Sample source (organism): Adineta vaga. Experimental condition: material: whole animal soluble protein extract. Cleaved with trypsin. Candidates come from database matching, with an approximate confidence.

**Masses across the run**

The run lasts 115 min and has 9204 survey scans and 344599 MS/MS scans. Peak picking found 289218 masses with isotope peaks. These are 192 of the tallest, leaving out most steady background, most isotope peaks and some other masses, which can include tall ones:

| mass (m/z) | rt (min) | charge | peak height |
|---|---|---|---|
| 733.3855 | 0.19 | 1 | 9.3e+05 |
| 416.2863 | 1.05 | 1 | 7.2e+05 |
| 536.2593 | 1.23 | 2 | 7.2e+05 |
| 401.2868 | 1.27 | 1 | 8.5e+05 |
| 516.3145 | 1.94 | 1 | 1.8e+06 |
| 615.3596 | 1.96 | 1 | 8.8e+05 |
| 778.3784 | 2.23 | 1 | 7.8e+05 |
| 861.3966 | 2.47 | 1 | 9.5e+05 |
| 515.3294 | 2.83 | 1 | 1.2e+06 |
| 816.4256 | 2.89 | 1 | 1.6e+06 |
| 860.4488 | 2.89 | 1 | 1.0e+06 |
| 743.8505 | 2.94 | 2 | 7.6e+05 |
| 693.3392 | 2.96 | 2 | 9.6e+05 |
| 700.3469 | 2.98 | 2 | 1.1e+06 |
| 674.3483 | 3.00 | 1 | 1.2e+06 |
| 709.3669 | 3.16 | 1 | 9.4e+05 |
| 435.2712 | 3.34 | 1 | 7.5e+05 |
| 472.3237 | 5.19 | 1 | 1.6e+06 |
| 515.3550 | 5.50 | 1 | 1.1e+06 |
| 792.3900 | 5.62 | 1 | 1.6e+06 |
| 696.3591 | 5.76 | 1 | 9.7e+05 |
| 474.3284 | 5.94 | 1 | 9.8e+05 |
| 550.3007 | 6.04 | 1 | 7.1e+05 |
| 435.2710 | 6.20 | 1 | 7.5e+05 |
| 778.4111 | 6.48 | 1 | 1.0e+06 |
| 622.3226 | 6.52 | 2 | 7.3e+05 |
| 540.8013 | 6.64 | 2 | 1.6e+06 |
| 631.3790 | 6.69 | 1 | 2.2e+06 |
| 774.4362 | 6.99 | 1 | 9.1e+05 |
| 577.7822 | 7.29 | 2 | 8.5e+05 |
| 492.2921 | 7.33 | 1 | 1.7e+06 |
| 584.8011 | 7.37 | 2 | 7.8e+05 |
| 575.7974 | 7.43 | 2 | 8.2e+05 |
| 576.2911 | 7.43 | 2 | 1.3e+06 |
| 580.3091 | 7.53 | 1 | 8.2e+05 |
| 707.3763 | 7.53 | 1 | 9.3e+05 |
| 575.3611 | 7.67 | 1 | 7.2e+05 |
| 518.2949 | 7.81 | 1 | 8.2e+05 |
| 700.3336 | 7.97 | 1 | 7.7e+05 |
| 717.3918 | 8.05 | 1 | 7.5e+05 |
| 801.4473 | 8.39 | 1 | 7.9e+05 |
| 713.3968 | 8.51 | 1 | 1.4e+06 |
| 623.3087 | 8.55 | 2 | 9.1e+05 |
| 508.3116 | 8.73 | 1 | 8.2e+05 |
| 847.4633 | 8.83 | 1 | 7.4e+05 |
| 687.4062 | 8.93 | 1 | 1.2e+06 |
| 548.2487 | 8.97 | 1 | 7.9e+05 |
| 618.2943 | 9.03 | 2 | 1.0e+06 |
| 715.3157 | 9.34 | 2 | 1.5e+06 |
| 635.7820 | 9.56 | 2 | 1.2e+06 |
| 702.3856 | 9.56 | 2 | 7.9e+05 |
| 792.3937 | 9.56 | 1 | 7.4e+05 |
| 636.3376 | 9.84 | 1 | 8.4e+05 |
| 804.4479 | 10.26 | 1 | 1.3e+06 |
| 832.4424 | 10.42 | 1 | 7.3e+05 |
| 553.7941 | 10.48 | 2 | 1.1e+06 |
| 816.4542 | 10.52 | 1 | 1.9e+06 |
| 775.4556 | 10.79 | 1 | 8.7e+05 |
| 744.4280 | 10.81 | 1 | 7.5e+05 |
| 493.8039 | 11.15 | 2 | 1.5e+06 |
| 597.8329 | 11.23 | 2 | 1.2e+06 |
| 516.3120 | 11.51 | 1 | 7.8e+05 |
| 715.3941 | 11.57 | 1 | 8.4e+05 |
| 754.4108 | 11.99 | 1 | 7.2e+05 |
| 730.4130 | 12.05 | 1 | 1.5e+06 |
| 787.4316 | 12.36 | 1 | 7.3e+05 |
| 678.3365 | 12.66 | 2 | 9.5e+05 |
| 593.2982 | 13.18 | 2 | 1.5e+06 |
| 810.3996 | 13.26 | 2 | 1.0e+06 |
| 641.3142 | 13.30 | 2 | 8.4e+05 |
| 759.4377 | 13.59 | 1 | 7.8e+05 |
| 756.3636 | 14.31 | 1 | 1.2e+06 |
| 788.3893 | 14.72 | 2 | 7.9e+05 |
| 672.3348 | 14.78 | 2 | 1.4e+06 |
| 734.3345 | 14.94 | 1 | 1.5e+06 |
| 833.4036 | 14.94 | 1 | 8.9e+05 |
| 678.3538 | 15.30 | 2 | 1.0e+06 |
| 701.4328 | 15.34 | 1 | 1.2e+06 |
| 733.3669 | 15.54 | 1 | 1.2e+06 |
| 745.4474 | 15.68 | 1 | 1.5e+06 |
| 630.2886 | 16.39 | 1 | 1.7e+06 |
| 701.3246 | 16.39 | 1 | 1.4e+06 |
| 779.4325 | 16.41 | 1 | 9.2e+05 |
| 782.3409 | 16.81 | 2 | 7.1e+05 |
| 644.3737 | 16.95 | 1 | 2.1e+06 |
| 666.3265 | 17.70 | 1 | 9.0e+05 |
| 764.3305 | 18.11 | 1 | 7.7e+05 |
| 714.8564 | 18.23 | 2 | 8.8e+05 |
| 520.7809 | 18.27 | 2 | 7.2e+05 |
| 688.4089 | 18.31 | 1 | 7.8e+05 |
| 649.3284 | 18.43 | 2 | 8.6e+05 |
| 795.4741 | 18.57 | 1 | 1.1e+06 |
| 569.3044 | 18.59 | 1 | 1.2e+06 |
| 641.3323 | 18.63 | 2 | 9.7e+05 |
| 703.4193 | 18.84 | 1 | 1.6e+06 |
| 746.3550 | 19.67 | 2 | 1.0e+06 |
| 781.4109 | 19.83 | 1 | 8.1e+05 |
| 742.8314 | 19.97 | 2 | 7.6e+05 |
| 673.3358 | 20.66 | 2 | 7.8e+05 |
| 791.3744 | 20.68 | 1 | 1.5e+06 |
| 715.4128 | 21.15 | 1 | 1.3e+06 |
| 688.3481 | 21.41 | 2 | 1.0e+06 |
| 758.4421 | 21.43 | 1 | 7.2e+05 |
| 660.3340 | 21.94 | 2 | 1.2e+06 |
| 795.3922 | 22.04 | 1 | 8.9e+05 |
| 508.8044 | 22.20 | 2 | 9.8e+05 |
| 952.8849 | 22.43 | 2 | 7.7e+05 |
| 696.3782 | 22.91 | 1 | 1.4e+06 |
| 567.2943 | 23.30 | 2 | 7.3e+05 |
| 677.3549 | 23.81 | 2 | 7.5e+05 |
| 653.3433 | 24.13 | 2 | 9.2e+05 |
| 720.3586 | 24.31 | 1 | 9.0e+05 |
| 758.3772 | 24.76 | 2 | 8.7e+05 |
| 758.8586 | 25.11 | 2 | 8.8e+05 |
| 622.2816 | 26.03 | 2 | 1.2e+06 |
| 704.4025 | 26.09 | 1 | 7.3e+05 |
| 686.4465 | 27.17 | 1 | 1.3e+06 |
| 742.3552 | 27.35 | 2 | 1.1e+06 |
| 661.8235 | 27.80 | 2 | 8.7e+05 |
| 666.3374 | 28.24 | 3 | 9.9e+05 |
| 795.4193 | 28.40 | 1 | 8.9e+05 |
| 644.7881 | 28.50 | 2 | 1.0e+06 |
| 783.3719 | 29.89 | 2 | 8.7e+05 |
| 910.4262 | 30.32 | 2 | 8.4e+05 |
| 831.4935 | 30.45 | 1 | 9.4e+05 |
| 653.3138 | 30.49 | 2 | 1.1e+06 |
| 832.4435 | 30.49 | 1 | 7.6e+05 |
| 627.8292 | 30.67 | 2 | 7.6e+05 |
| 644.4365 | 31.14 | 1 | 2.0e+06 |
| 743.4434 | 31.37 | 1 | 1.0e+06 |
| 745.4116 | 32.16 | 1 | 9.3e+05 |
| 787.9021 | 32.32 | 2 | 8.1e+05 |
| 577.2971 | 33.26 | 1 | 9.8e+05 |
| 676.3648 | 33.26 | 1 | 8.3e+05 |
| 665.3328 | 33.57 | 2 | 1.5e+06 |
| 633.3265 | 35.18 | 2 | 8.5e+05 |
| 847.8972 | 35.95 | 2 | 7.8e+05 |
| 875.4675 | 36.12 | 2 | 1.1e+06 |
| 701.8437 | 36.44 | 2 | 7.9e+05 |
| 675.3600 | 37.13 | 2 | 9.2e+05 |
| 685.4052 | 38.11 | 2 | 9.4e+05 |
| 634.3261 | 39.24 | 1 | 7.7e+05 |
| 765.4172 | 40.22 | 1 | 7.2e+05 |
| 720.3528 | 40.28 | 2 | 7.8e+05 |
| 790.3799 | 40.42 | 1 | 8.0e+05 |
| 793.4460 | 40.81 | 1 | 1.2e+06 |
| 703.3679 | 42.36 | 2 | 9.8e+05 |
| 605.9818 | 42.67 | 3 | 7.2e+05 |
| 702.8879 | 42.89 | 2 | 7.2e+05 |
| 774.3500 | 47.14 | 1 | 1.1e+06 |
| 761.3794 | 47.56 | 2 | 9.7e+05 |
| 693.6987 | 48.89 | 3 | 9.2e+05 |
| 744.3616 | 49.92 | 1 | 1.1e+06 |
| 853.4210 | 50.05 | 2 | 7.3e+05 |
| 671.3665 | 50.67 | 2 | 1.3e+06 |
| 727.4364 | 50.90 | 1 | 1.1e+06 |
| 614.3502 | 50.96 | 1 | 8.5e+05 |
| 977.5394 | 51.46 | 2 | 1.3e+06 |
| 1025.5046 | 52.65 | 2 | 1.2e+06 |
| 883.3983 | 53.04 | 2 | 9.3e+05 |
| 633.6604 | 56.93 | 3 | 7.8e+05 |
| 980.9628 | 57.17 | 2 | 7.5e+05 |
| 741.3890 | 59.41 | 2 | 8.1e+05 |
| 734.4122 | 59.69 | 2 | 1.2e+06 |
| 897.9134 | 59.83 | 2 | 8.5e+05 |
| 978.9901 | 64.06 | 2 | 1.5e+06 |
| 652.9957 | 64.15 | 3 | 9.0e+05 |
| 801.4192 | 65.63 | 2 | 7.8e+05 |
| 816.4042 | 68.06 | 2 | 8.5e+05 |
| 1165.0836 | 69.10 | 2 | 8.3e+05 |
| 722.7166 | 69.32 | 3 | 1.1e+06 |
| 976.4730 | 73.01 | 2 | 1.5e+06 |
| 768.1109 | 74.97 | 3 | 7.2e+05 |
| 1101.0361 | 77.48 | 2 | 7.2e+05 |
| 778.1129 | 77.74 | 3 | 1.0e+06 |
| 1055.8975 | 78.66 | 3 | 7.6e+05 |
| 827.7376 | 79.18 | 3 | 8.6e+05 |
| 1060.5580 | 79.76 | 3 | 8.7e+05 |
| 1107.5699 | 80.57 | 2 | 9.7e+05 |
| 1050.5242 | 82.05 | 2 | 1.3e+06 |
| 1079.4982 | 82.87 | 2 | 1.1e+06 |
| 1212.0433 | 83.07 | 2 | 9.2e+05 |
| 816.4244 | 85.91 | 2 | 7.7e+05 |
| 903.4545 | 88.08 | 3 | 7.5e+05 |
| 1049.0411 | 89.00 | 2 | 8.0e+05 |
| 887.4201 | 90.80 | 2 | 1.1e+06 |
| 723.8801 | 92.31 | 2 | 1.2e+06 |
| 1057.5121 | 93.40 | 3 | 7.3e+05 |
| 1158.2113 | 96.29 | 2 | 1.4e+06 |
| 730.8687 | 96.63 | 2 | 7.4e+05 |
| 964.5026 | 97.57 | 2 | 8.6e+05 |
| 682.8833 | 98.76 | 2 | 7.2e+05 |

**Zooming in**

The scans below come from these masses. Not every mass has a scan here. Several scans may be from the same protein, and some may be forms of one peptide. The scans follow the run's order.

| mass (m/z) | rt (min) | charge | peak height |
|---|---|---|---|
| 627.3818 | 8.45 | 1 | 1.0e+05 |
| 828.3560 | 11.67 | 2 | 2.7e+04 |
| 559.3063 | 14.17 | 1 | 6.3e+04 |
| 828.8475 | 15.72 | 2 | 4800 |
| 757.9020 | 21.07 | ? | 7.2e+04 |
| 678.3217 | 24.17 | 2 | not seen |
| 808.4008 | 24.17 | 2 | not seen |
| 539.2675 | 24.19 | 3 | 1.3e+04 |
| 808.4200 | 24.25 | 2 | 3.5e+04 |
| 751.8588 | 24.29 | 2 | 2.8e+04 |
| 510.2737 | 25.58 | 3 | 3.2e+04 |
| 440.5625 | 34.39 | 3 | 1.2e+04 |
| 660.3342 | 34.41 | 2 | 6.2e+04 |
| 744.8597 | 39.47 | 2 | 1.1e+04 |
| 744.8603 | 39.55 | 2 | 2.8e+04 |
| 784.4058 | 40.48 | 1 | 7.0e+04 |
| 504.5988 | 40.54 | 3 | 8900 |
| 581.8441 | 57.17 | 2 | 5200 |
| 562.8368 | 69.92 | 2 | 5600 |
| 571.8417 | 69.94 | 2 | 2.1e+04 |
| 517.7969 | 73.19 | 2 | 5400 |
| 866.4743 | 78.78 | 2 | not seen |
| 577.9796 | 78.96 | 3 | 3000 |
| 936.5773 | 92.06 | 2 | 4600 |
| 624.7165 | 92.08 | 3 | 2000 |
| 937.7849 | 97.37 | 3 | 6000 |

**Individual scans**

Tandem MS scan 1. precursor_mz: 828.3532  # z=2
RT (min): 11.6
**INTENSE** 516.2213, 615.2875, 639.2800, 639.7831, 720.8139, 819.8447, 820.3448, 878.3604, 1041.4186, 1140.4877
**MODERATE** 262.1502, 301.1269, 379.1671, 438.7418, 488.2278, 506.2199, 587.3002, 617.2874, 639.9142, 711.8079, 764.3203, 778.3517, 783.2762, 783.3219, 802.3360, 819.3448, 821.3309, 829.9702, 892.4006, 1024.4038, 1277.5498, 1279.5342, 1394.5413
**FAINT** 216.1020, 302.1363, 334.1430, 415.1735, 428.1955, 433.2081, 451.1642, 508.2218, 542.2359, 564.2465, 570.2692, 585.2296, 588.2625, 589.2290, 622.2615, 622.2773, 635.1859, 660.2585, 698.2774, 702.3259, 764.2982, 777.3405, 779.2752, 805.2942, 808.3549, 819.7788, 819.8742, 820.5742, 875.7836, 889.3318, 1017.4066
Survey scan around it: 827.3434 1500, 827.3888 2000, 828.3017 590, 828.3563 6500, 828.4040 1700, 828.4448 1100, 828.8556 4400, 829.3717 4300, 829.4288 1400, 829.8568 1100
Candidate sequences:
  TNYHVYNSNGEDSR [0.99]
Protein: a variant or close relative of ubiquitinyl hydrolase 1 (XAT740_LOCUS56546, A0A816FCL4, Adineta ricciae)
Ion assignments:
262.1502,y2
506.2199,y4
764.3203,y7
878.3604,y8
1041.4186,y9
1140.4877,y10
1277.5498,y11
639.2800,y11^2
720.8139,y12^2
216.1020,b2
379.1671,b3
516.2213,b4
615.2875,b5
778.3517,b6
892.4006,b7
1279.5342,b11
1394.5413,b12
660.2585,y6-17
1024.4038,y9-17
711.8079,y12-18^2
488.2278,a4
819.3448,precursor-18^2
819.8447,precursor-17^2
301.1269,internal YH
415.1735,internal NYH
639.7831,y11^2+i
820.3448,precursor-17^2+i

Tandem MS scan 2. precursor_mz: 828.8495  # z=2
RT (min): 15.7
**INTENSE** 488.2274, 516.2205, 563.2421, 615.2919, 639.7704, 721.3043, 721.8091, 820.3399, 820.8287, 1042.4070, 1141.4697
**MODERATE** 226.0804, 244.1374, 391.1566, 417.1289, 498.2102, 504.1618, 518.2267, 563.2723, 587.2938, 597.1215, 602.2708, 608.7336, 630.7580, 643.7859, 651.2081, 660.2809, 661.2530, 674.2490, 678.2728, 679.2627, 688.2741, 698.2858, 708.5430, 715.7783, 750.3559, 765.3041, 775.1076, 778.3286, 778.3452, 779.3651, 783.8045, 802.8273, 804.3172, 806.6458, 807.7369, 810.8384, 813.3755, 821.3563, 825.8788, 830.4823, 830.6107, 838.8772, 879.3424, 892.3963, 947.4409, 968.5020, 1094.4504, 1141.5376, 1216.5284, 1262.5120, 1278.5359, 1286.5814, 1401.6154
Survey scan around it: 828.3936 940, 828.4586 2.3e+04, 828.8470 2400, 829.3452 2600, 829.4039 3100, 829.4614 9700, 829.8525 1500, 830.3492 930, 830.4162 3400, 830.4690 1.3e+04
Compared with scan 1, this peptide measures about 0.99 Da heavier. Shared peaks include that scan's b4, b5, b6 and b7. Moved by the same mass: that scan's y7 to 765.3041, y8 to 879.3424, y9 to 1042.4070, y10 to 1141.4697, y11 to 1278.5359.
Candidate sequences:
  TNYHVYNSN[Deamidated]GEDSR [0.99]
Protein: a variant or close relative of ubiquitinyl hydrolase 1 (XAT740_LOCUS56546, A0A816FCL4, Adineta ricciae)
Ion assignments:
563.2421,y5
678.2728,y6
765.3041,y7
879.3424,y8
1042.4070,y9
1141.4697,y10
1278.5359,y11
639.7704,y11^2
721.3043,y12^2
778.3286,y13^2
516.2205,b4
615.2919,b5
778.3452,b6
892.3963,b7
1094.4504,b9
698.2858,b12^2
244.1374,y2-18
661.2530,y6-17
630.7580,y11-18^2
498.2102,b4-18
1262.5120,b11-18
488.2274,a4
587.2938,a5
750.3559,a6
820.3399,precursor-17^2
417.1289,internal N[Deamidated]GED
721.8091,y12^2+i

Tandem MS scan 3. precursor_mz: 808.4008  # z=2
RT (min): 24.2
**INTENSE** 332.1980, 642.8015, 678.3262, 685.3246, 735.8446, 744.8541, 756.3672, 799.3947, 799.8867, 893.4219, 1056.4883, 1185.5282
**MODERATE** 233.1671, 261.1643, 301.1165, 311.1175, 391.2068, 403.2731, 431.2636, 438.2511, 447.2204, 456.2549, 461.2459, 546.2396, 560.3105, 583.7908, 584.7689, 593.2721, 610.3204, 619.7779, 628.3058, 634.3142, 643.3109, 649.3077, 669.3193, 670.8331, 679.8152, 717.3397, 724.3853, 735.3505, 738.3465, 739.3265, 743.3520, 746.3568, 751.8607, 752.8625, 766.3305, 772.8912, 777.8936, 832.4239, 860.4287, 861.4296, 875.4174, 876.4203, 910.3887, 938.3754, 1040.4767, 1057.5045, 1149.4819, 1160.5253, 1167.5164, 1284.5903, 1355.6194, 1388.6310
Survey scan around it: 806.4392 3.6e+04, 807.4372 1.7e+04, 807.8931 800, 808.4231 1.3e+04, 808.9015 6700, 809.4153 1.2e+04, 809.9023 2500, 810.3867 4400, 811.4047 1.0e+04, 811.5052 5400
Candidate sequences:
  LFAVEYHQGDHATK [0.99]
Protein: ubiquitinyl hydrolase 1 (XAT740_LOCUS56546, A0A816FCL4, Adineta ricciae)
Ion assignments:
456.2549,y4
628.3058,y6
756.3672,y7
893.4219,y8
447.2204,y8^2
1056.4883,y9
1185.5282,y10
593.2721,y10^2
1284.5903,y11
642.8015,y11^2
1355.6194,y12
678.3262,y12^2
751.8607,y13^2
261.1643,b2
332.1980,b3
431.2636,b4
560.3105,b5
860.4287,b7
1160.5253,b10
649.3077,b11^2
735.3505,b13^2
438.2511,y4-18
738.3465,y7-18
739.3265,y7-17
875.4174,y8-18
1167.5164,y10-18
669.3193,y12-18^2
743.3520,y13-17^2
233.1671,a2
403.2731,a4
799.3947,precursor-18^2
799.8867,precursor-17^2
301.1165,internal QGD
861.4296,b7+i

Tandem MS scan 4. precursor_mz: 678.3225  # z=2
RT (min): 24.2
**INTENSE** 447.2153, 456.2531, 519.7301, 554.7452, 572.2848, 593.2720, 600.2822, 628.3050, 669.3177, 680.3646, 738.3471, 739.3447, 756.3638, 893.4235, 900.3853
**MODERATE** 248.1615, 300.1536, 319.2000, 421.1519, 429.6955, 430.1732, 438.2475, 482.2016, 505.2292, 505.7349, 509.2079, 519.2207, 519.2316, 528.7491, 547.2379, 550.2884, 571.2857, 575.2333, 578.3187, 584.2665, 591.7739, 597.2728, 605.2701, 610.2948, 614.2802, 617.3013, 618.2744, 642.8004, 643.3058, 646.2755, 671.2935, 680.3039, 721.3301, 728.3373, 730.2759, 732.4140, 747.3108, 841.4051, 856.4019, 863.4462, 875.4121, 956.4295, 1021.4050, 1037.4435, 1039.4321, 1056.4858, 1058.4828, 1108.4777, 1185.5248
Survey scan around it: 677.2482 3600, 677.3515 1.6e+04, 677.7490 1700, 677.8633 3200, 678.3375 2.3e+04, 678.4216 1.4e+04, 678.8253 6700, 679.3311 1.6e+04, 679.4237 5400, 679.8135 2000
Relative to scan 3, the neutral mass is about 260.16 Da lighter. The peaks in common include that scan's y6, y7, y8, y8^2, y9, y10, y10^2 and y11^2. Shifted by that mass, divided by the ion's charge: scan 3's b5 to 300.1536 (b3 here), b7 to 600.2822 (b5 here), b10 to 900.3853 (b8 here), b11^2 to 519.2207 (b9^2 here), b13^2 to 605.2701 (b11^2 here).
Candidate sequences:
  AVEYHQGDHATK [0.99]
Protein: ubiquitinyl hydrolase 1 (XAT740_LOCUS56546, A0A816FCL4, Adineta ricciae)
Ion assignments:
248.1615,y2
319.2000,y3
456.2531,y4
571.2857,y5
628.3050,y6
756.3638,y7
893.4235,y8
447.2153,y8^2
1056.4858,y9
528.7491,y9^2
1185.5248,y10
593.2720,y10^2
642.8004,y11^2
300.1536,b3
600.2822,b5
728.3373,b6
900.3853,b8
1037.4435,b9
519.2207,b9^2
1108.4777,b10
554.7452,b10^2
605.2701,b11^2
438.2475,y4-18
610.2948,y6-18
738.3471,y7-18
739.3447,y7-17
875.4121,y8-18
584.2665,y10-18^2
572.2848,a5
669.3177,precursor-18^2
430.1732,internal EYH
643.3058,y11^2+i

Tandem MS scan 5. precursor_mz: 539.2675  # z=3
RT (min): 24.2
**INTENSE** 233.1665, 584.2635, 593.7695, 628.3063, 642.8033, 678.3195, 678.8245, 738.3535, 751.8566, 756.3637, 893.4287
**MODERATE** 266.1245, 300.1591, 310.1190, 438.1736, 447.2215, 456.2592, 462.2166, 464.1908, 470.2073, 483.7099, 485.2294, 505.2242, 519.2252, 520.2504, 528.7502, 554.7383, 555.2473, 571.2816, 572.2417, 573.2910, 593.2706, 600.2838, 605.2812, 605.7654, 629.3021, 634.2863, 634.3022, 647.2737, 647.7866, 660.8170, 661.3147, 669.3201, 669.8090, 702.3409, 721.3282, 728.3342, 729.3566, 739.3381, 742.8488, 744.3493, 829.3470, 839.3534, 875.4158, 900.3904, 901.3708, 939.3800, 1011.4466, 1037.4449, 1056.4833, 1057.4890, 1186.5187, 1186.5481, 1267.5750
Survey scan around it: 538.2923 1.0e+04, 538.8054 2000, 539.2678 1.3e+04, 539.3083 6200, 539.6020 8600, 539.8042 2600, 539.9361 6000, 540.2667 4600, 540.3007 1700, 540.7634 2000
Same neutral mass as scan 3, in a different charge state and at about the same time. The peaks in common include scan 3's y7, y8, y8^2, y9, y10^2, y11^2, y12^2 and y13^2.
Candidate sequences:
  LFAVEYHQGDHATK [0.99]
Protein: ubiquitinyl hydrolase 1 (XAT740_LOCUS56546, A0A816FCL4, Adineta ricciae)
Ion assignments:
456.2592,y4
571.2816,y5
628.3063,y6
756.3637,y7
893.4287,y8
447.2215,y8^2
1056.4833,y9
528.7502,y9^2
593.2706,y10^2
642.8033,y11^2
678.3195,y12^2
751.8566,y13^2
738.3535,y7-18
739.3381,y7-17
875.4158,y8-18
584.2635,y10-18^2
1267.5750,y11-17
634.2863,y11-17^2
669.3201,y12-18^2
669.8090,y12-17^2
742.8488,y13-18^2
233.1665,a2
266.1245,internal HQ
438.1736,internal HQGD
678.8245,y12^2+i

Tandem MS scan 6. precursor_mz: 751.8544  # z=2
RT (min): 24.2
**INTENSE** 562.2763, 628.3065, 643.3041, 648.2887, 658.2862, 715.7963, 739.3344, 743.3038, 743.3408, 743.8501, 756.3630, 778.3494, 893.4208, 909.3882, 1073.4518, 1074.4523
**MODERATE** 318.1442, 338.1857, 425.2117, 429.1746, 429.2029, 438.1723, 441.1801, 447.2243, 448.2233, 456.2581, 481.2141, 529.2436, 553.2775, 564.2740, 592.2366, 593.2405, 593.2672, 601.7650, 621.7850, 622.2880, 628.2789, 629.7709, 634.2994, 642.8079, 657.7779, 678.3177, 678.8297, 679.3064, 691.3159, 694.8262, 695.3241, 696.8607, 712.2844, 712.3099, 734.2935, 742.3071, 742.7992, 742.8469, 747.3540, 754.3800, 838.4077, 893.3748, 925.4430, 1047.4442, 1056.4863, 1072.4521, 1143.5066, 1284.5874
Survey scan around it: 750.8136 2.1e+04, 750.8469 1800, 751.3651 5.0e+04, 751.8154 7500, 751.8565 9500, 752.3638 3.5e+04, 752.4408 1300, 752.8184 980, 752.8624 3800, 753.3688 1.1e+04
Against scan 5, this peptide measures about 113.09 Da lighter. Shared peaks include that scan's y4, y6, y7, y8, y9, y10^2, y11^2 and y12^2.
Candidate sequences:
  FAVEYHQGDHATK [0.99]
Protein: ubiquitinyl hydrolase 1 (XAT740_LOCUS56546, A0A816FCL4, Adineta ricciae)
Ion assignments:
456.2581,y4
628.3065,y6
756.3630,y7
893.4208,y8
1056.4863,y9
593.2672,y10^2
1284.5874,y11
642.8079,y11^2
678.3177,y12^2
447.2243,b4
747.3540,b6
1047.4442,b9
628.2789,b11^2
553.2775,y5-18
739.3344,y7-17
429.2029,b7-18^2
742.8469,precursor-18^2
743.3408,precursor-17^2
438.1723,internal HQGD
529.2436,internal VEYH

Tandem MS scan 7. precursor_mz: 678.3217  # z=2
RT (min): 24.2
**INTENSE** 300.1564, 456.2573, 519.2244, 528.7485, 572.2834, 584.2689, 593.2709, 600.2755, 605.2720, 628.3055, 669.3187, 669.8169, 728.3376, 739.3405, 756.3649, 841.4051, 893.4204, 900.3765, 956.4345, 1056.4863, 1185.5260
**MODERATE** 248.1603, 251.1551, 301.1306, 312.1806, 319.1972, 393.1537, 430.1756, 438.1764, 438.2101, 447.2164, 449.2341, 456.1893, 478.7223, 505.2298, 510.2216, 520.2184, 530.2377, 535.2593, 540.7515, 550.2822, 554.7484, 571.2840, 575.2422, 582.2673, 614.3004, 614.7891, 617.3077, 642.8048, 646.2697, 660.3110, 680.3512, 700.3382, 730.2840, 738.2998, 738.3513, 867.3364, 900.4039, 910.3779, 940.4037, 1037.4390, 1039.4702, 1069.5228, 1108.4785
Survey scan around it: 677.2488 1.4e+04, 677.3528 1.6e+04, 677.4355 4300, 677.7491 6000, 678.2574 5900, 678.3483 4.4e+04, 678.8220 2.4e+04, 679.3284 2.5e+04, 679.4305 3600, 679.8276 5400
Same precursor as scan 4 and at about the same time. The peaks in common include that scan's y7, y8, y8^2, y9, y9^2, y10, y10^2 and y11^2.
Candidate sequences:
  AVEYHQGDHATK [0.99]
Protein: ubiquitinyl hydrolase 1 (XAT740_LOCUS56546, A0A816FCL4, Adineta ricciae)
Ion assignments:
248.1603,y2
319.1972,y3
456.2573,y4
571.2840,y5
628.3055,y6
756.3649,y7
893.4204,y8
447.2164,y8^2
1056.4863,y9
528.7485,y9^2
1185.5260,y10
593.2709,y10^2
642.8048,y11^2
300.1564,b3
600.2755,b5
728.3376,b6
900.3765,b8
1037.4390,b9
519.2244,b9^2
1108.4785,b10
554.7484,b10^2
605.2720,b11^2
738.3513,y7-18
739.3405,y7-17
438.2101,y8-18^2
1039.4702,y9-17
584.2689,y10-18^2
582.2673,b5-18
510.2216,b9-18^2
572.2834,a5
700.3382,a6
669.3187,precursor-18^2
669.8169,precursor-17^2
301.1306,internal YH
430.1756,internal EYH
438.1764,internal HQGD

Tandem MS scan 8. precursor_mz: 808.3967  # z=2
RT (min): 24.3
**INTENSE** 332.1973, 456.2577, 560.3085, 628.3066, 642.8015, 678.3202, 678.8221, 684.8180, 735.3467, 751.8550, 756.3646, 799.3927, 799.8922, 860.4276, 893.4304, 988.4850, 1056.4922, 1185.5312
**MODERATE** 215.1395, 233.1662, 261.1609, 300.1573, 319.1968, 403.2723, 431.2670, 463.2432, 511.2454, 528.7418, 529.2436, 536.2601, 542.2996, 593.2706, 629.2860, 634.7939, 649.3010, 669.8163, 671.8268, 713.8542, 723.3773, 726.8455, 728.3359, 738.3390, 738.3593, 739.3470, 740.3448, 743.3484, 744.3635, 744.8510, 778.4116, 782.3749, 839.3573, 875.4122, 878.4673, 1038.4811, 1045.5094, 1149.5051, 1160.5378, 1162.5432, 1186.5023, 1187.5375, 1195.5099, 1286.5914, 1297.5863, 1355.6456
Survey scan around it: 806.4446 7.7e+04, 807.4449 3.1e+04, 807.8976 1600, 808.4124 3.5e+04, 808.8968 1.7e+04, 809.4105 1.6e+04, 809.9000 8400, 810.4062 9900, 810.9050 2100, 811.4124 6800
The same neutral mass as scan 5, at another charge and at about the same time. Shared peaks include scan 5's y7, y8, y9, y9^2, y10^2, y11^2, y12^2 and y13^2.
Candidate sequences:
  LFAVEYHQGDHATK [0.99]
Protein: ubiquitinyl hydrolase 1 (XAT740_LOCUS56546, A0A816FCL4, Adineta ricciae)
Ion assignments:
319.1968,y3
456.2577,y4
628.3066,y6
756.3646,y7
893.4304,y8
1056.4922,y9
528.7418,y9^2
1185.5312,y10
593.2706,y10^2
642.8015,y11^2
1355.6456,y12
678.3202,y12^2
751.8550,y13^2
261.1609,b2
332.1973,b3
431.2670,b4
560.3085,b5
723.3773,b6
860.4276,b7
988.4850,b8
1045.5094,b9
1160.5378,b10
1297.5863,b11
649.3010,b11^2
684.8180,b12^2
735.3467,b13^2
738.3593,y7-18
739.3470,y7-17
875.4122,y8-18
1038.4811,y9-18
669.8163,y12-17^2
743.3484,y13-17^2
542.2996,b5-18
233.1662,a2
403.2723,a4
799.3927,precursor-18^2
799.8922,precursor-17^2
300.1573,internal AVE
529.2436,internal VEYH
678.8221,y12^2+i

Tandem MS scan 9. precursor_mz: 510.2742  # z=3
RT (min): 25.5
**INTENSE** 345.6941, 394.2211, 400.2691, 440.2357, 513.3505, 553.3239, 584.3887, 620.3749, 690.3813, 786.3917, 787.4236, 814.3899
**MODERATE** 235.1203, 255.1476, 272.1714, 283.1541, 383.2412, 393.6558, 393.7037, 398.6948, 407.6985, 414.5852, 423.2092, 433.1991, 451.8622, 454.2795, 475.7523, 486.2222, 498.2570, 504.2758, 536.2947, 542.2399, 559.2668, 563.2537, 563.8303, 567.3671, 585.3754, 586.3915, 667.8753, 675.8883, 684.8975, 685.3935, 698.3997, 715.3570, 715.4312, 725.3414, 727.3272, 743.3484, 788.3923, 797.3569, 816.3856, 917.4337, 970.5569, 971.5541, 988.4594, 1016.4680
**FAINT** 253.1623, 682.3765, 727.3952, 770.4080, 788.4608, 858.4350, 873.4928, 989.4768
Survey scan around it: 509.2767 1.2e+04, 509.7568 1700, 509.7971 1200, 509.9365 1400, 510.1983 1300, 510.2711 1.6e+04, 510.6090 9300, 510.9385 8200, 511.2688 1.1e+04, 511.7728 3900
Candidate sequences:
  C[Carbamidomethyl]ELRPSAMAIKPR [0.65]
  C[Carbamidomethyl]EIRPSAMAIKPR [0.35]
Protein: ubiquitinyl hydrolase 1 (XAT740_LOCUS56546, A0A816FCL4, Adineta ricciae)
Ion assignments (top candidate):
272.1714,y2
400.2691,y3
513.3505,y4
584.3887,y5
715.4312,y6
873.4928,y8
970.5569,y9
563.8303,y10^2
620.3749,y11^2
684.8975,y12^2
559.2668,b4
743.3484,b6
814.3899,b7
407.6985,b7^2
1016.4680,b9
255.1476,y2-17
383.2412,y3-17
567.3671,y5-17
698.3997,y6-17
675.8883,y12-18^2
542.2399,b4-17
725.3414,b6-18
797.3569,b7-17
398.6948,b7-18^2
715.3570,a6
786.3917,a7
504.2758,precursor-18^3
454.2795,internal LRPS
685.3935,y12^2+i
971.5541,y9+i

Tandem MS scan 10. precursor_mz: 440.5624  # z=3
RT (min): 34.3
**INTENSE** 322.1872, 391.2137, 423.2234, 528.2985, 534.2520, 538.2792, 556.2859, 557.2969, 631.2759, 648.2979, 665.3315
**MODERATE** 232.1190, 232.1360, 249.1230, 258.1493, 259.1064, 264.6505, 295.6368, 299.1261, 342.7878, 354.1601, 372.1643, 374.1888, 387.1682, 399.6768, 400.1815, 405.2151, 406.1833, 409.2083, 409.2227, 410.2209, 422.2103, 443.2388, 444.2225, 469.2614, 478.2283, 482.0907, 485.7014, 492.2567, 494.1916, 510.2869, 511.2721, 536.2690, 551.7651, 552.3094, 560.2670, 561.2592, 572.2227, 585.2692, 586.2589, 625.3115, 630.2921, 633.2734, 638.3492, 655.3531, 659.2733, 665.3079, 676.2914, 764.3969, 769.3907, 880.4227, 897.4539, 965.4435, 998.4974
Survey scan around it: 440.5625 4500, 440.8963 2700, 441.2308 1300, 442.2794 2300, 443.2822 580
Candidate sequences:
  ALHSFVNQFEK [0.99]
Protein: ubiquitinyl hydrolase 1 (XAT740_LOCUS56546, A0A816FCL4, Adineta ricciae)
Ion assignments:
423.2234,y3
665.3315,y5
764.3969,y6
998.4974,y8
322.1872,b3
409.2227,b4
556.2859,b5
655.3531,b6
769.3907,b7
897.4539,b8
258.1493,y2-18
405.2151,y3-18
534.2520,y4-17
648.2979,y5-17
374.1888,y6-17^2
391.2137,b4-18
538.2792,b5-18
880.4227,b8-17
372.1643,internal HSF

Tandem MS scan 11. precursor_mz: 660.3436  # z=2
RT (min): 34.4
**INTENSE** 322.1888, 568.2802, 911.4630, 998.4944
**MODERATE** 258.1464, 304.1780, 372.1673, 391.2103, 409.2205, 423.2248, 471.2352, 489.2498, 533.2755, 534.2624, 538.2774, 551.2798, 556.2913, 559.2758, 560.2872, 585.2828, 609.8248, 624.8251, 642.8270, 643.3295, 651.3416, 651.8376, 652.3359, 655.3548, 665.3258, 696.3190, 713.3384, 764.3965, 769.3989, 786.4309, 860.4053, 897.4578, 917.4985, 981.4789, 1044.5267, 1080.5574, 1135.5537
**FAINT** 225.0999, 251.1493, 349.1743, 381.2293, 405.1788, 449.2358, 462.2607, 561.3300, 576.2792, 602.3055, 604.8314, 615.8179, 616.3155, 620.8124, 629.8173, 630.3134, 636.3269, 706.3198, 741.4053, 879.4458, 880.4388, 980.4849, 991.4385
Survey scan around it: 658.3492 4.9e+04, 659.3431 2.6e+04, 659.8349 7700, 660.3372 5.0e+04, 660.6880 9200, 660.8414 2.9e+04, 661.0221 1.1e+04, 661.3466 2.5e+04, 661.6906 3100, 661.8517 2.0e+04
Same neutral mass as scan 10, in a different charge state and at about the same time. The peaks in common include scan 10's b5, b6, b7, b8, y3, y5, y6 and y8.
Candidate sequences:
  ALHSFVNQFEK [0.99]
Protein: ubiquitinyl hydrolase 1 (XAT740_LOCUS56546, A0A816FCL4, Adineta ricciae)
Ion assignments:
423.2248,y3
551.2798,y4
665.3258,y5
764.3965,y6
911.4630,y7
998.4944,y8
1135.5537,y9
568.2802,y9^2
624.8251,y10^2
322.1888,b3
409.2205,b4
556.2913,b5
655.3548,b6
769.3989,b7
897.4578,b8
449.2358,b8^2
1044.5267,b9
258.1464,y2-18
533.2755,y4-18
534.2624,y4-17
980.4849,y8-18
559.2758,y9-18^2
615.8179,y10-18^2
616.3155,y10-17^2
304.1780,b3-18
391.2103,b4-18
538.2774,b5-18
879.4458,b8-18
880.4388,b8-17
741.4053,a7
651.3416,precursor-18^2
225.0999,internal HS
251.1493,internal LH
372.1673,internal HSF
405.1788,internal QFE
471.2352,internal HSFV
489.2498,internal FVNQ
651.8376,precursor-18^2+i
652.3359,precursor-18^2+2i

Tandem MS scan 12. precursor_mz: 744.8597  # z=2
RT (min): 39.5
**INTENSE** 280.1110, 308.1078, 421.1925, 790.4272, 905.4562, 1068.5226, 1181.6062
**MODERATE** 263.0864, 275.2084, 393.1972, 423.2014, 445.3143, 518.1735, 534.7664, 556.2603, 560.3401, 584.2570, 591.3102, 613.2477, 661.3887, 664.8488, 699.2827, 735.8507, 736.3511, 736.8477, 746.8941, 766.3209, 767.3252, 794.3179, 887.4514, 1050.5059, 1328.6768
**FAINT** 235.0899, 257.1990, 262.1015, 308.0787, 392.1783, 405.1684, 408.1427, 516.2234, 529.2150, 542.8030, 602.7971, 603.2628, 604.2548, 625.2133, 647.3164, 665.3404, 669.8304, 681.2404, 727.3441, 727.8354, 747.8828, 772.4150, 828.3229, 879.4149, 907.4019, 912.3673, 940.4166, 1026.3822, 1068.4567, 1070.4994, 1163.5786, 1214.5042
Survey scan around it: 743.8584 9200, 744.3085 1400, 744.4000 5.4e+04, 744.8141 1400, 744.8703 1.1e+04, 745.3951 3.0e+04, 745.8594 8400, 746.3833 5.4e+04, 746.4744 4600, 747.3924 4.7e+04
Candidate sequences: none found

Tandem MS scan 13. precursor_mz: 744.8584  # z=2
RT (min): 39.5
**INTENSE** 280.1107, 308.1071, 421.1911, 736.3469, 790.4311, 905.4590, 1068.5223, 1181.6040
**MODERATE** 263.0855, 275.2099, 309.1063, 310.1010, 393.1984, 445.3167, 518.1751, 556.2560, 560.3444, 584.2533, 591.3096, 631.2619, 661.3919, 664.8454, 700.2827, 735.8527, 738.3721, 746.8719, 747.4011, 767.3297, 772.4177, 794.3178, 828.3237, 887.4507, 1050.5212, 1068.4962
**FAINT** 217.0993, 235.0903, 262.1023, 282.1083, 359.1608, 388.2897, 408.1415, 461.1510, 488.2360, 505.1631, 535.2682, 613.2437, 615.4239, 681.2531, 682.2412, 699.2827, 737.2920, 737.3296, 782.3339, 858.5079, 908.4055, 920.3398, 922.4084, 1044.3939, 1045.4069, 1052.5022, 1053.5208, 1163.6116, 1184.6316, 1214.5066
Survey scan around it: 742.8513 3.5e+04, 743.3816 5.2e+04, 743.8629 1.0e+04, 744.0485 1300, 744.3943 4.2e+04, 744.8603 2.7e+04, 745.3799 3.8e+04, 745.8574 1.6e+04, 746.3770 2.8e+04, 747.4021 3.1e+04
Candidate sequences: none found

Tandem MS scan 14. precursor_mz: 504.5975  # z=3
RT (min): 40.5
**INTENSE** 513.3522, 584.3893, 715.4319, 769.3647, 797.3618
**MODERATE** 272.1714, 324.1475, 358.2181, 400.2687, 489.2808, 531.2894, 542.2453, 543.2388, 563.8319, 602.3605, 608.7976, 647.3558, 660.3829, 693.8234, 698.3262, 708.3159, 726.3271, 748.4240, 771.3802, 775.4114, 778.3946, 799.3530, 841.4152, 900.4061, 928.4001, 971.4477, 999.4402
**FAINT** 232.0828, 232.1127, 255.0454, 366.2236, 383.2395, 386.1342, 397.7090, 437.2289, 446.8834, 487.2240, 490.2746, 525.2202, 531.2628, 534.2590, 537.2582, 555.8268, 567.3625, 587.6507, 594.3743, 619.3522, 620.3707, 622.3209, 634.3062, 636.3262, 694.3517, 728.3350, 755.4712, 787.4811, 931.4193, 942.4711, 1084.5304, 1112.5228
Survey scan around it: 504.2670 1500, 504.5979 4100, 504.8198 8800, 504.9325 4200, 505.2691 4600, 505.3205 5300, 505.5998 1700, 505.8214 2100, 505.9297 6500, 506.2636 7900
Candidate sequences:
  C[Pyro-carbamidomethyl]EIRPSAMAIKPR [0.35]
  C[Pyro-carbamidomethyl]ELRPSAMAIKPR [0.35]
Protein: ubiquitinyl hydrolase 1 (XAT740_LOCUS56546, A0A816FCL4, Adineta ricciae), if the peptide is right
Ion assignments (top candidate):
272.1714,y2
400.2687,y3
513.3522,y4
584.3893,y5
715.4319,y6
358.2181,y6^2
563.8319,y10^2
620.3707,y11^2
386.1342,b3
542.2453,b4
726.3271,b6
797.3618,b7
928.4001,b8
999.4402,b9
1112.5228,b10
383.2395,y3-17
567.3625,y5-17
255.0454,b2-18
525.2202,b4-17
708.3159,b6-18
698.3262,a6
769.3647,a7
900.4061,a8
971.4477,a9
1084.5304,a10

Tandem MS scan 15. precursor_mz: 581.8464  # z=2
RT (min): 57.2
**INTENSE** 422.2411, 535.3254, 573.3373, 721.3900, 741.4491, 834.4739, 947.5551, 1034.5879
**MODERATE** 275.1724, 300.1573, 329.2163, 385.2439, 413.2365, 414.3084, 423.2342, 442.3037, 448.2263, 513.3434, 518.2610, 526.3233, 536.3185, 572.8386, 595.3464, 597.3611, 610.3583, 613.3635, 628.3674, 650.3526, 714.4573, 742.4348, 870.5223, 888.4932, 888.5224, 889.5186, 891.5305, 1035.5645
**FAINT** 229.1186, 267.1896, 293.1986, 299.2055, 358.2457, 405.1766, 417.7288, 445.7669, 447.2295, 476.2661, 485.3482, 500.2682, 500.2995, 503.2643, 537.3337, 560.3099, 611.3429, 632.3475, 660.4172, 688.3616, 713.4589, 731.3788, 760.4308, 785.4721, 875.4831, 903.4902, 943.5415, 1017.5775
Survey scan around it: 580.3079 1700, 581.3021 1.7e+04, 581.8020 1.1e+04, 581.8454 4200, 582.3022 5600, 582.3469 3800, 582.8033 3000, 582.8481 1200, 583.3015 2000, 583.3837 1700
Candidate sequences:
  KSLIADIFAGK [0.99]
Protein: ubiquitinyl hydrolase 1 (XAT740_LOCUS56546, A0A816FCL4, Adineta ricciae)
Ion assignments:
275.1724,y3
422.2411,y4
535.3254,y5
650.3526,y6
721.3900,y7
834.4739,y8
947.5551,y9
1034.5879,y10
329.2163,b3
442.3037,b4
513.3434,b5
628.3674,b6
741.4491,b7
888.5224,b8
632.3475,y6-18
610.3583,b6-18
611.3429,b6-17
414.3084,a4
485.3482,a5
713.4589,a7
572.8386,precursor-18^2
573.3373,precursor-17^2
229.1186,internal DI
300.1573,internal IAD
385.2439,internal SLIA

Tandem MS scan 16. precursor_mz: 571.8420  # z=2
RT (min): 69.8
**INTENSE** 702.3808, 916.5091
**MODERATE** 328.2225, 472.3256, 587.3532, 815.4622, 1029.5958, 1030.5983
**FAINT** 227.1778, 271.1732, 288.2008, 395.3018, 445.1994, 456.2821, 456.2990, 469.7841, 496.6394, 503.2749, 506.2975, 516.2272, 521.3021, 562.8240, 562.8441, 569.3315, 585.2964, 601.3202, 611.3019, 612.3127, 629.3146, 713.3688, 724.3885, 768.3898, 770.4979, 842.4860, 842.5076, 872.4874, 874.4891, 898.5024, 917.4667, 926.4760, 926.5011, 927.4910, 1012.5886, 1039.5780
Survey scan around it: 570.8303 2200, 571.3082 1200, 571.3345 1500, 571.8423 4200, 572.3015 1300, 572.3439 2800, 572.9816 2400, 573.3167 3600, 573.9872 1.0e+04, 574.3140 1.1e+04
Candidate sequences:
  IITLDDALLR [0.99]
Protein: a variant or close relative of ubiquitinyl hydrolase 1 (XAT740_LOCUS56546, A0A816FCL4, Adineta ricciae)
Ion assignments:
288.2008,y2
472.3256,y4
587.3532,y5
702.3808,y6
815.4622,y7
916.5091,y8
1029.5958,y9
227.1778,b2
328.2225,b3
271.1732,y2-17
898.5024,y8-18
506.2975,y9-18^2
724.3885,b7-18
562.8441,precursor-18^2
1030.5983,y9+i

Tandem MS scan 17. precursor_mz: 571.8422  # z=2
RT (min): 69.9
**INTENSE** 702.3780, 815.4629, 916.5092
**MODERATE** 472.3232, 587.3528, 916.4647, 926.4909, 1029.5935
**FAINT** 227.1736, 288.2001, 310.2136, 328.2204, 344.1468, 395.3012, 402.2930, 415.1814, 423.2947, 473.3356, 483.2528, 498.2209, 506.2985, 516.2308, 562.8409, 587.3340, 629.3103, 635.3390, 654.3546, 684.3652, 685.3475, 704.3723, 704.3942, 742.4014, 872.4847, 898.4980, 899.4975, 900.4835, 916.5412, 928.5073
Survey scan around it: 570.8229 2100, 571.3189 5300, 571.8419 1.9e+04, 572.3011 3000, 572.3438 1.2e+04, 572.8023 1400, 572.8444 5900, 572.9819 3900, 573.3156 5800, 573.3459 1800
Same precursor as scan 16 and at about the same time. Recurring here: scan 16's b3, y2, y4, y5, y6, y7, y8 and y9.
Candidate sequences:
  IITLDDALLR [0.99]
Protein: a variant or close relative of ubiquitinyl hydrolase 1 (XAT740_LOCUS56546, A0A816FCL4, Adineta ricciae)
Ion assignments:
288.2001,y2
472.3232,y4
587.3528,y5
702.3780,y6
815.4629,y7
916.5092,y8
1029.5935,y9
227.1736,b2
328.2204,b3
742.4014,b7
684.3652,y6-18
685.3475,y6-17
898.4980,y8-18
506.2985,y9-18^2
310.2136,b3-18
423.2947,b4-18
562.8409,precursor-18^2
344.1468,internal LDD
415.1814,internal LDDA

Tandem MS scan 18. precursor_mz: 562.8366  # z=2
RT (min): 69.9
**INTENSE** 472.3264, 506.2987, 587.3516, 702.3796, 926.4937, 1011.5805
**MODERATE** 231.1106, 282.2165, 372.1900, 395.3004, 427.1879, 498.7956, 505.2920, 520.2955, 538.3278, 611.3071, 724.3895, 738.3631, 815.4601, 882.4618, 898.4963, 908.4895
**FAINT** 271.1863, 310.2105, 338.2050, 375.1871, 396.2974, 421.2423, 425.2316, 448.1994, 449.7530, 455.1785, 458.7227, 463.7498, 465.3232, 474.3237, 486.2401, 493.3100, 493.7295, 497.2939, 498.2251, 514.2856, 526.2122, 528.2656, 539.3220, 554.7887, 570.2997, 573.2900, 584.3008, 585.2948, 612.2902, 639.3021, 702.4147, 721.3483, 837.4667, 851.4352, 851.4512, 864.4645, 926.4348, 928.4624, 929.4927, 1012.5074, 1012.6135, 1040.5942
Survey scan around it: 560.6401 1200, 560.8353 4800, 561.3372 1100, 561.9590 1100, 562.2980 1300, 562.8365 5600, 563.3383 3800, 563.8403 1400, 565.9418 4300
Relative to scan 16, the neutral mass is about 18.01 Da lighter. Recurring here: that scan's y4, y5, y6 and y7. Moved by the same mass: scan 16's b3 to 310.2105, y8 to 898.4963, y9 to 1011.5805.
Candidate sequences:
  IIT[Dehydrated]LDDALLR [0.90]
Protein: a variant or close relative of ubiquitinyl hydrolase 1 (XAT740_LOCUS56546, A0A816FCL4, Adineta ricciae)
Ion assignments:
472.3264,y4
587.3516,y5
702.3796,y6
815.4601,y7
898.4963,y8
449.7530,y8^2
1011.5805,y9
506.2987,y9^2
310.2105,b3
538.3278,b5
724.3895,b7
837.4667,b8
497.2939,y9-18^2
282.2165,a3

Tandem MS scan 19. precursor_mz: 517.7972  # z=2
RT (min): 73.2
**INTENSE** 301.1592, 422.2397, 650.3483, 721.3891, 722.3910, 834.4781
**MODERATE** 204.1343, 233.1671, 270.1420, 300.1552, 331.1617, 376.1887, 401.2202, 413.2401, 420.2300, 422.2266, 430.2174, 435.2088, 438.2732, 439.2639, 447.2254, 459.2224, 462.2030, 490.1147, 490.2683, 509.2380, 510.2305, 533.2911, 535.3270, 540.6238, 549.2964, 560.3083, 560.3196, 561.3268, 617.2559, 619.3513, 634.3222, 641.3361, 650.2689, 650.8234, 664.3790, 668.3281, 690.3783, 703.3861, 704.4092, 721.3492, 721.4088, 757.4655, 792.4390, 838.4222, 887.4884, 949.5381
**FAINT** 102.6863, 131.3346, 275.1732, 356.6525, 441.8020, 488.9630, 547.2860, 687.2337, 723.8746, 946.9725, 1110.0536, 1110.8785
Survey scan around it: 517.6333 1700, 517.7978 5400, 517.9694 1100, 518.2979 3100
Relative to scan 15, the neutral mass is about 128.10 Da lighter. Recurring here: that scan's y3, y4, y5, y6, y7 and y8.
Candidate sequences:
  SLIADIFAGK [0.99]
Protein: ubiquitinyl hydrolase 1 (XAT740_LOCUS56546, A0A816FCL4, Adineta ricciae)
Ion assignments:
204.1343,y2
275.1732,y3
422.2397,y4
535.3270,y5
650.3483,y6
721.3891,y7
834.4781,y8
703.3861,y7-18
300.1552,internal IAD
376.1887,internal DIF
413.2401,internal LIAD
447.2254,internal ADIF

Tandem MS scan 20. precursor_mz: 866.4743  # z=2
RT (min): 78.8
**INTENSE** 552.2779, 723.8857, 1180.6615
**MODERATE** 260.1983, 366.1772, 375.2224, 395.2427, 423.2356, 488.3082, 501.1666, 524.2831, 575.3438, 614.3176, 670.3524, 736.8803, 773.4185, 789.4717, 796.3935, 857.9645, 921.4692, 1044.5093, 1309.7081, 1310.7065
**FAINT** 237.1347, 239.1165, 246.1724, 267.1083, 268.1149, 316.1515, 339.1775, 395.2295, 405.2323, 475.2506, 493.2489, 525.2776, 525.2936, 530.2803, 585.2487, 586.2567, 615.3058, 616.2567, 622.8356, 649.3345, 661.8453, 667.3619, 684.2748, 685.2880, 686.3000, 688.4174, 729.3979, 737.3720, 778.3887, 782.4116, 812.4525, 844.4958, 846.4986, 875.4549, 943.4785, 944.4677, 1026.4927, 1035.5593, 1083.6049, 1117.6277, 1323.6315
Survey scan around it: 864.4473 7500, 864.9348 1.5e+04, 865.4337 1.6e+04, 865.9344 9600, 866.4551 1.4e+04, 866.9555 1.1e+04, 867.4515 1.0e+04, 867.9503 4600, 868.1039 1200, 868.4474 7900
Candidate sequences:
  SVVHEPFFTLSLDIK [0.99]
Protein: ubiquitinyl hydrolase 1 (XAT740_LOCUS56546, A0A816FCL4, Adineta ricciae)
Ion assignments:
260.1983,y2
375.2224,y3
488.3082,y4
575.3438,y5
688.4174,y6
789.4717,y7
395.2427,y7^2
1083.6049,y9
1180.6615,y10
1309.7081,y11
723.8857,y12^2
773.4185,y13^2
423.2356,b4
552.2779,b5
649.3345,b6
796.3935,b7
943.4785,b8
1044.5093,b9
736.8803,b13^2
405.2323,b4-18
778.3887,b7-18
1026.4927,b9-18
670.3524,b12-18^2
524.2831,a5
857.9645,precursor-17^2
237.1347,internal VH
239.1165,internal HE-28
267.1083,internal HE
316.1515,internal SLD
366.1772,internal VHE

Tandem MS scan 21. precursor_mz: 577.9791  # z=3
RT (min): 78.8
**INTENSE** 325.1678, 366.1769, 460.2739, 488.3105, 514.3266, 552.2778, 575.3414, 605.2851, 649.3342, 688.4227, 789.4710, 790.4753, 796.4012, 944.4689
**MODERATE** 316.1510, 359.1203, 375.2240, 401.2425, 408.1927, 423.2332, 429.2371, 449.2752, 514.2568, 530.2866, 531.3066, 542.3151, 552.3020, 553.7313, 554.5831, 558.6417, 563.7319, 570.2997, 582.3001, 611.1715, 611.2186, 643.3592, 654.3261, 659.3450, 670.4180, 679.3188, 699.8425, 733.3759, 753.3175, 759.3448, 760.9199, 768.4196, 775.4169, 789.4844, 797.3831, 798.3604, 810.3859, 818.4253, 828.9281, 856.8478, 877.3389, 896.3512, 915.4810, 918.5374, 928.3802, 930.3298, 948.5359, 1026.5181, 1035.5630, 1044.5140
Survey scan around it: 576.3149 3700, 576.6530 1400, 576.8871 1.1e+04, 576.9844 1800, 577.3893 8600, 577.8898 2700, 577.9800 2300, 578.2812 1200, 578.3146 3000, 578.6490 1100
The same neutral mass as scan 20, in a different charge state and at about the same time. Recurring here: that scan's b6, b7, b9, y3, y4, y5, y6 and y7.
Candidate sequences:
  SVVHEPFFTLSLDIK [0.99]
Protein: ubiquitinyl hydrolase 1 (XAT740_LOCUS56546, A0A816FCL4, Adineta ricciae)
Ion assignments:
375.2240,y3
488.3105,y4
575.3414,y5
688.4227,y6
789.4710,y7
542.3151,y9^2
423.2332,b4
552.2778,b5
649.3342,b6
325.1678,b6^2
796.4012,b7
1044.5140,b9
670.4180,y6-18
918.5374,y8-18
1026.5181,b9-18
570.2997,b10-18^2
316.1510,internal SLD
366.1769,internal VHE
429.2371,internal LSLD

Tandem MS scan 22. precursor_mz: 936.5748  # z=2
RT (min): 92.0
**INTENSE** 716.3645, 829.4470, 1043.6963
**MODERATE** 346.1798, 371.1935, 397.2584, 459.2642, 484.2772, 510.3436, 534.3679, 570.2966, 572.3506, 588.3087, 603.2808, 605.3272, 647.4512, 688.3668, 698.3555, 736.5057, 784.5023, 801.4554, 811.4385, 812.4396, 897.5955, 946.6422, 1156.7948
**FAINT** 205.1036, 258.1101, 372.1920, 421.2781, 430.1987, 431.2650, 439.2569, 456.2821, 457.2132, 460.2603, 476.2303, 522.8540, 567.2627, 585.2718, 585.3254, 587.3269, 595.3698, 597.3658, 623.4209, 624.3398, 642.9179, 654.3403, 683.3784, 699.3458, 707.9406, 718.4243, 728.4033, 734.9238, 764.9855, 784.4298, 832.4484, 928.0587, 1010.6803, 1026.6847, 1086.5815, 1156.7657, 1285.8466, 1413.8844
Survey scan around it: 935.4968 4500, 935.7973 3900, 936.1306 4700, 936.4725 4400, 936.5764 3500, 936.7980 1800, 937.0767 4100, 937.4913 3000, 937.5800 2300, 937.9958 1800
Candidate sequences:
  TMLIEQLPPILIIHLK [0.99]
Protein: ubiquitinyl hydrolase 1 (XAT740_LOCUS56546, A0A816FCL4, Adineta ricciae)
Ion assignments:
397.2584,y3
510.3436,y4
623.4209,y5
736.5057,y6
946.6422,y8
1043.6963,y9
1156.7948,y10
642.9179,y11^2
1413.8844,y12
346.1798,b3
459.2642,b4
588.3087,b5
716.3645,b6
829.4470,b7
1026.6847,y9-17
570.2966,b5-18
698.3555,b6-18
699.3458,b6-17
811.4385,b7-18
205.1036,a2
688.3668,a6
801.4554,a7
928.0587,precursor-17^2
258.1101,internal EQ
371.1935,internal IEQ
421.2781,internal LPPI
484.2772,internal LIEQ
534.3679,internal PPILI
647.4512,internal PPILII

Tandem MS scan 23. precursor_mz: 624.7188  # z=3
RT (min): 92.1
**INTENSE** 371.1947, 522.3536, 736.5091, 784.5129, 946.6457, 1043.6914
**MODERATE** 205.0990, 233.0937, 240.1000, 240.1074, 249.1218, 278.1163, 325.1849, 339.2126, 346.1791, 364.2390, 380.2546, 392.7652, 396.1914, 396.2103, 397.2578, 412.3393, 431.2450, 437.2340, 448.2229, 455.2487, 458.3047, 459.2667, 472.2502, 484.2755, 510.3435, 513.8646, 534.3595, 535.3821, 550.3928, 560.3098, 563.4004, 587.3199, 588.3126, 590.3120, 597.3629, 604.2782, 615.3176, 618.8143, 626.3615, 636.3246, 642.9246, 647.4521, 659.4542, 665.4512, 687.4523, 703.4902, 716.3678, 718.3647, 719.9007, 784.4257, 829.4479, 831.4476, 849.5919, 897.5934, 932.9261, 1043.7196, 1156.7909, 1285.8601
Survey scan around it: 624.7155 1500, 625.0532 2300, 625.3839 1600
The same neutral mass as scan 22, at another charge and at about the same time. The peaks in common include that scan's b7, y3, y4, y6, y8, y9, y10 and y11^2.
Candidate sequences:
  TMLIEQLPPILIIHLK [0.99]
Protein: ubiquitinyl hydrolase 1 (XAT740_LOCUS56546, A0A816FCL4, Adineta ricciae)
Ion assignments:
397.2578,y3
510.3435,y4
736.5091,y6
849.5919,y7
946.6457,y8
1043.6914,y9
522.3536,y9^2
1156.7909,y10
642.9246,y11^2
233.0937,b2
346.1791,b3
459.2667,b4
588.3126,b5
716.3678,b6
829.4479,b7
205.0990,a2
560.3098,a5
371.1947,internal IEQ
484.2755,internal LIEQ
647.4521,internal PPILII
687.4523,internal PILIIH

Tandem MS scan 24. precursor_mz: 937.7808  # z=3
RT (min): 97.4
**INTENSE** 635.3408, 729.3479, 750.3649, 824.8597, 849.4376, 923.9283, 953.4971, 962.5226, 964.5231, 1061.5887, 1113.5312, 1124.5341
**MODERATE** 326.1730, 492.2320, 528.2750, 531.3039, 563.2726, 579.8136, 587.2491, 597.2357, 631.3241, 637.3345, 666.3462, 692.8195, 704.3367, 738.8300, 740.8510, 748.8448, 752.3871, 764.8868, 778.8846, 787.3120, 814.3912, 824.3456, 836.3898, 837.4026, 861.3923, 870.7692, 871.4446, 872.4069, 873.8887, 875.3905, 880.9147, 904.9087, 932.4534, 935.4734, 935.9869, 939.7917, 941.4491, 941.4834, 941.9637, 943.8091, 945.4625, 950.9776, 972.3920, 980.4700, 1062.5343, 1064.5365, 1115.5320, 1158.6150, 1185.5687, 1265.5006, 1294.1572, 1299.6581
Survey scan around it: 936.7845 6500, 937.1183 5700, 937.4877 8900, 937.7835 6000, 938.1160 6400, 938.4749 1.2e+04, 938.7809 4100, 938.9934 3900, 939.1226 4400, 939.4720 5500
Candidate sequences:
  SNYC[Carbamidomethyl]YVNATLQSLLAC[Carbamidomethyl]PAFFNVMK [0.60]
Protein: ubiquitinyl hydrolase 1 (XAT740_LOCUS56546, A0A816FCL4, Adineta ricciae), if the peptide is right
Ion assignments:
953.4971,y8
1113.5312,y9
787.3120,b6
972.3920,b8

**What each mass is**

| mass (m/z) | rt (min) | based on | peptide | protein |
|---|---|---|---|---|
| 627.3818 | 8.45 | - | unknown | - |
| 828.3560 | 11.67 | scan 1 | TNYHVYNSNGEDSR | a variant or close relative of ubiquitinyl hydrolase 1 (A0A816FCL4) |
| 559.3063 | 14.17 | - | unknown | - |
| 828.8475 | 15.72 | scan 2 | TNYHVYNSN[Deamidated]GEDSR | a variant or close relative of ubiquitinyl hydrolase 1 (A0A816FCL4) |
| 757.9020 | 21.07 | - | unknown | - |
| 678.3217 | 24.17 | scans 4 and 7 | AVEYHQGDHATK | ubiquitinyl hydrolase 1 (A0A816FCL4) |
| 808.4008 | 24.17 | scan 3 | LFAVEYHQGDHATK | ubiquitinyl hydrolase 1 (A0A816FCL4) |
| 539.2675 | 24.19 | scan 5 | LFAVEYHQGDHATK | ubiquitinyl hydrolase 1 (A0A816FCL4) |
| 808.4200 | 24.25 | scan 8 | LFAVEYHQGDHATK | ubiquitinyl hydrolase 1 (A0A816FCL4) |
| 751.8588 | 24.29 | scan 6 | FAVEYHQGDHATK | ubiquitinyl hydrolase 1 (A0A816FCL4) |
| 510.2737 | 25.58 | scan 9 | C[Carbamidomethyl]ELRPSAMAIKPR (I or L uncertain) | ubiquitinyl hydrolase 1 (A0A816FCL4) |
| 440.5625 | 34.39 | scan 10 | ALHSFVNQFEK | ubiquitinyl hydrolase 1 (A0A816FCL4) |
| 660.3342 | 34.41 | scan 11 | ALHSFVNQFEK | ubiquitinyl hydrolase 1 (A0A816FCL4) |
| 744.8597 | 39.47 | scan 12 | unknown | - |
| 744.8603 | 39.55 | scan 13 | unknown | - |
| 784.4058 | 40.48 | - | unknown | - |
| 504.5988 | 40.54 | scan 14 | C[Pyro-carbamidomethyl]EIRPSAMAIKPR (only a guess) | ubiquitinyl hydrolase 1 (A0A816FCL4), if the peptide is right |
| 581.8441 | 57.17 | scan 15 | KSLIADIFAGK | ubiquitinyl hydrolase 1 (A0A816FCL4) |
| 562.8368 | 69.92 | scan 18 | IIT[Dehydrated]LDDALLR | a variant or close relative of ubiquitinyl hydrolase 1 (A0A816FCL4) |
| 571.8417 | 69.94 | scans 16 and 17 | IITLDDALLR | a variant or close relative of ubiquitinyl hydrolase 1 (A0A816FCL4) |
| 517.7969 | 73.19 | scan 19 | SLIADIFAGK | ubiquitinyl hydrolase 1 (A0A816FCL4) |
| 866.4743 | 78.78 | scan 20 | SVVHEPFFTLSLDIK | ubiquitinyl hydrolase 1 (A0A816FCL4) |
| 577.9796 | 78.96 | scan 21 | SVVHEPFFTLSLDIK | ubiquitinyl hydrolase 1 (A0A816FCL4) |
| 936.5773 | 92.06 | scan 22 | TMLIEQLPPILIIHLK | ubiquitinyl hydrolase 1 (A0A816FCL4) |
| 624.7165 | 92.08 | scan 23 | TMLIEQLPPILIIHLK | ubiquitinyl hydrolase 1 (A0A816FCL4) |
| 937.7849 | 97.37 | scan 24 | SNYC[Carbamidomethyl]YVNATLQSLLAC[Carbamidomethyl]PAFFNVMK (uncertain) | ubiquitinyl hydrolase 1 (A0A816FCL4), if the peptide is right |

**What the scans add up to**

- Scans 1, 2, 3, 4, 5, 6, 7, 8, 9, 10, 11, 15, 16, 17, 18, 19, 20, 21, 22 and 23: 11 peptides of ubiquitinyl hydrolase 1 (XAT740_LOCUS56546, A0A816FCL4, Adineta ricciae) or of its close relatives. Scans 14 and 24 may belong here too.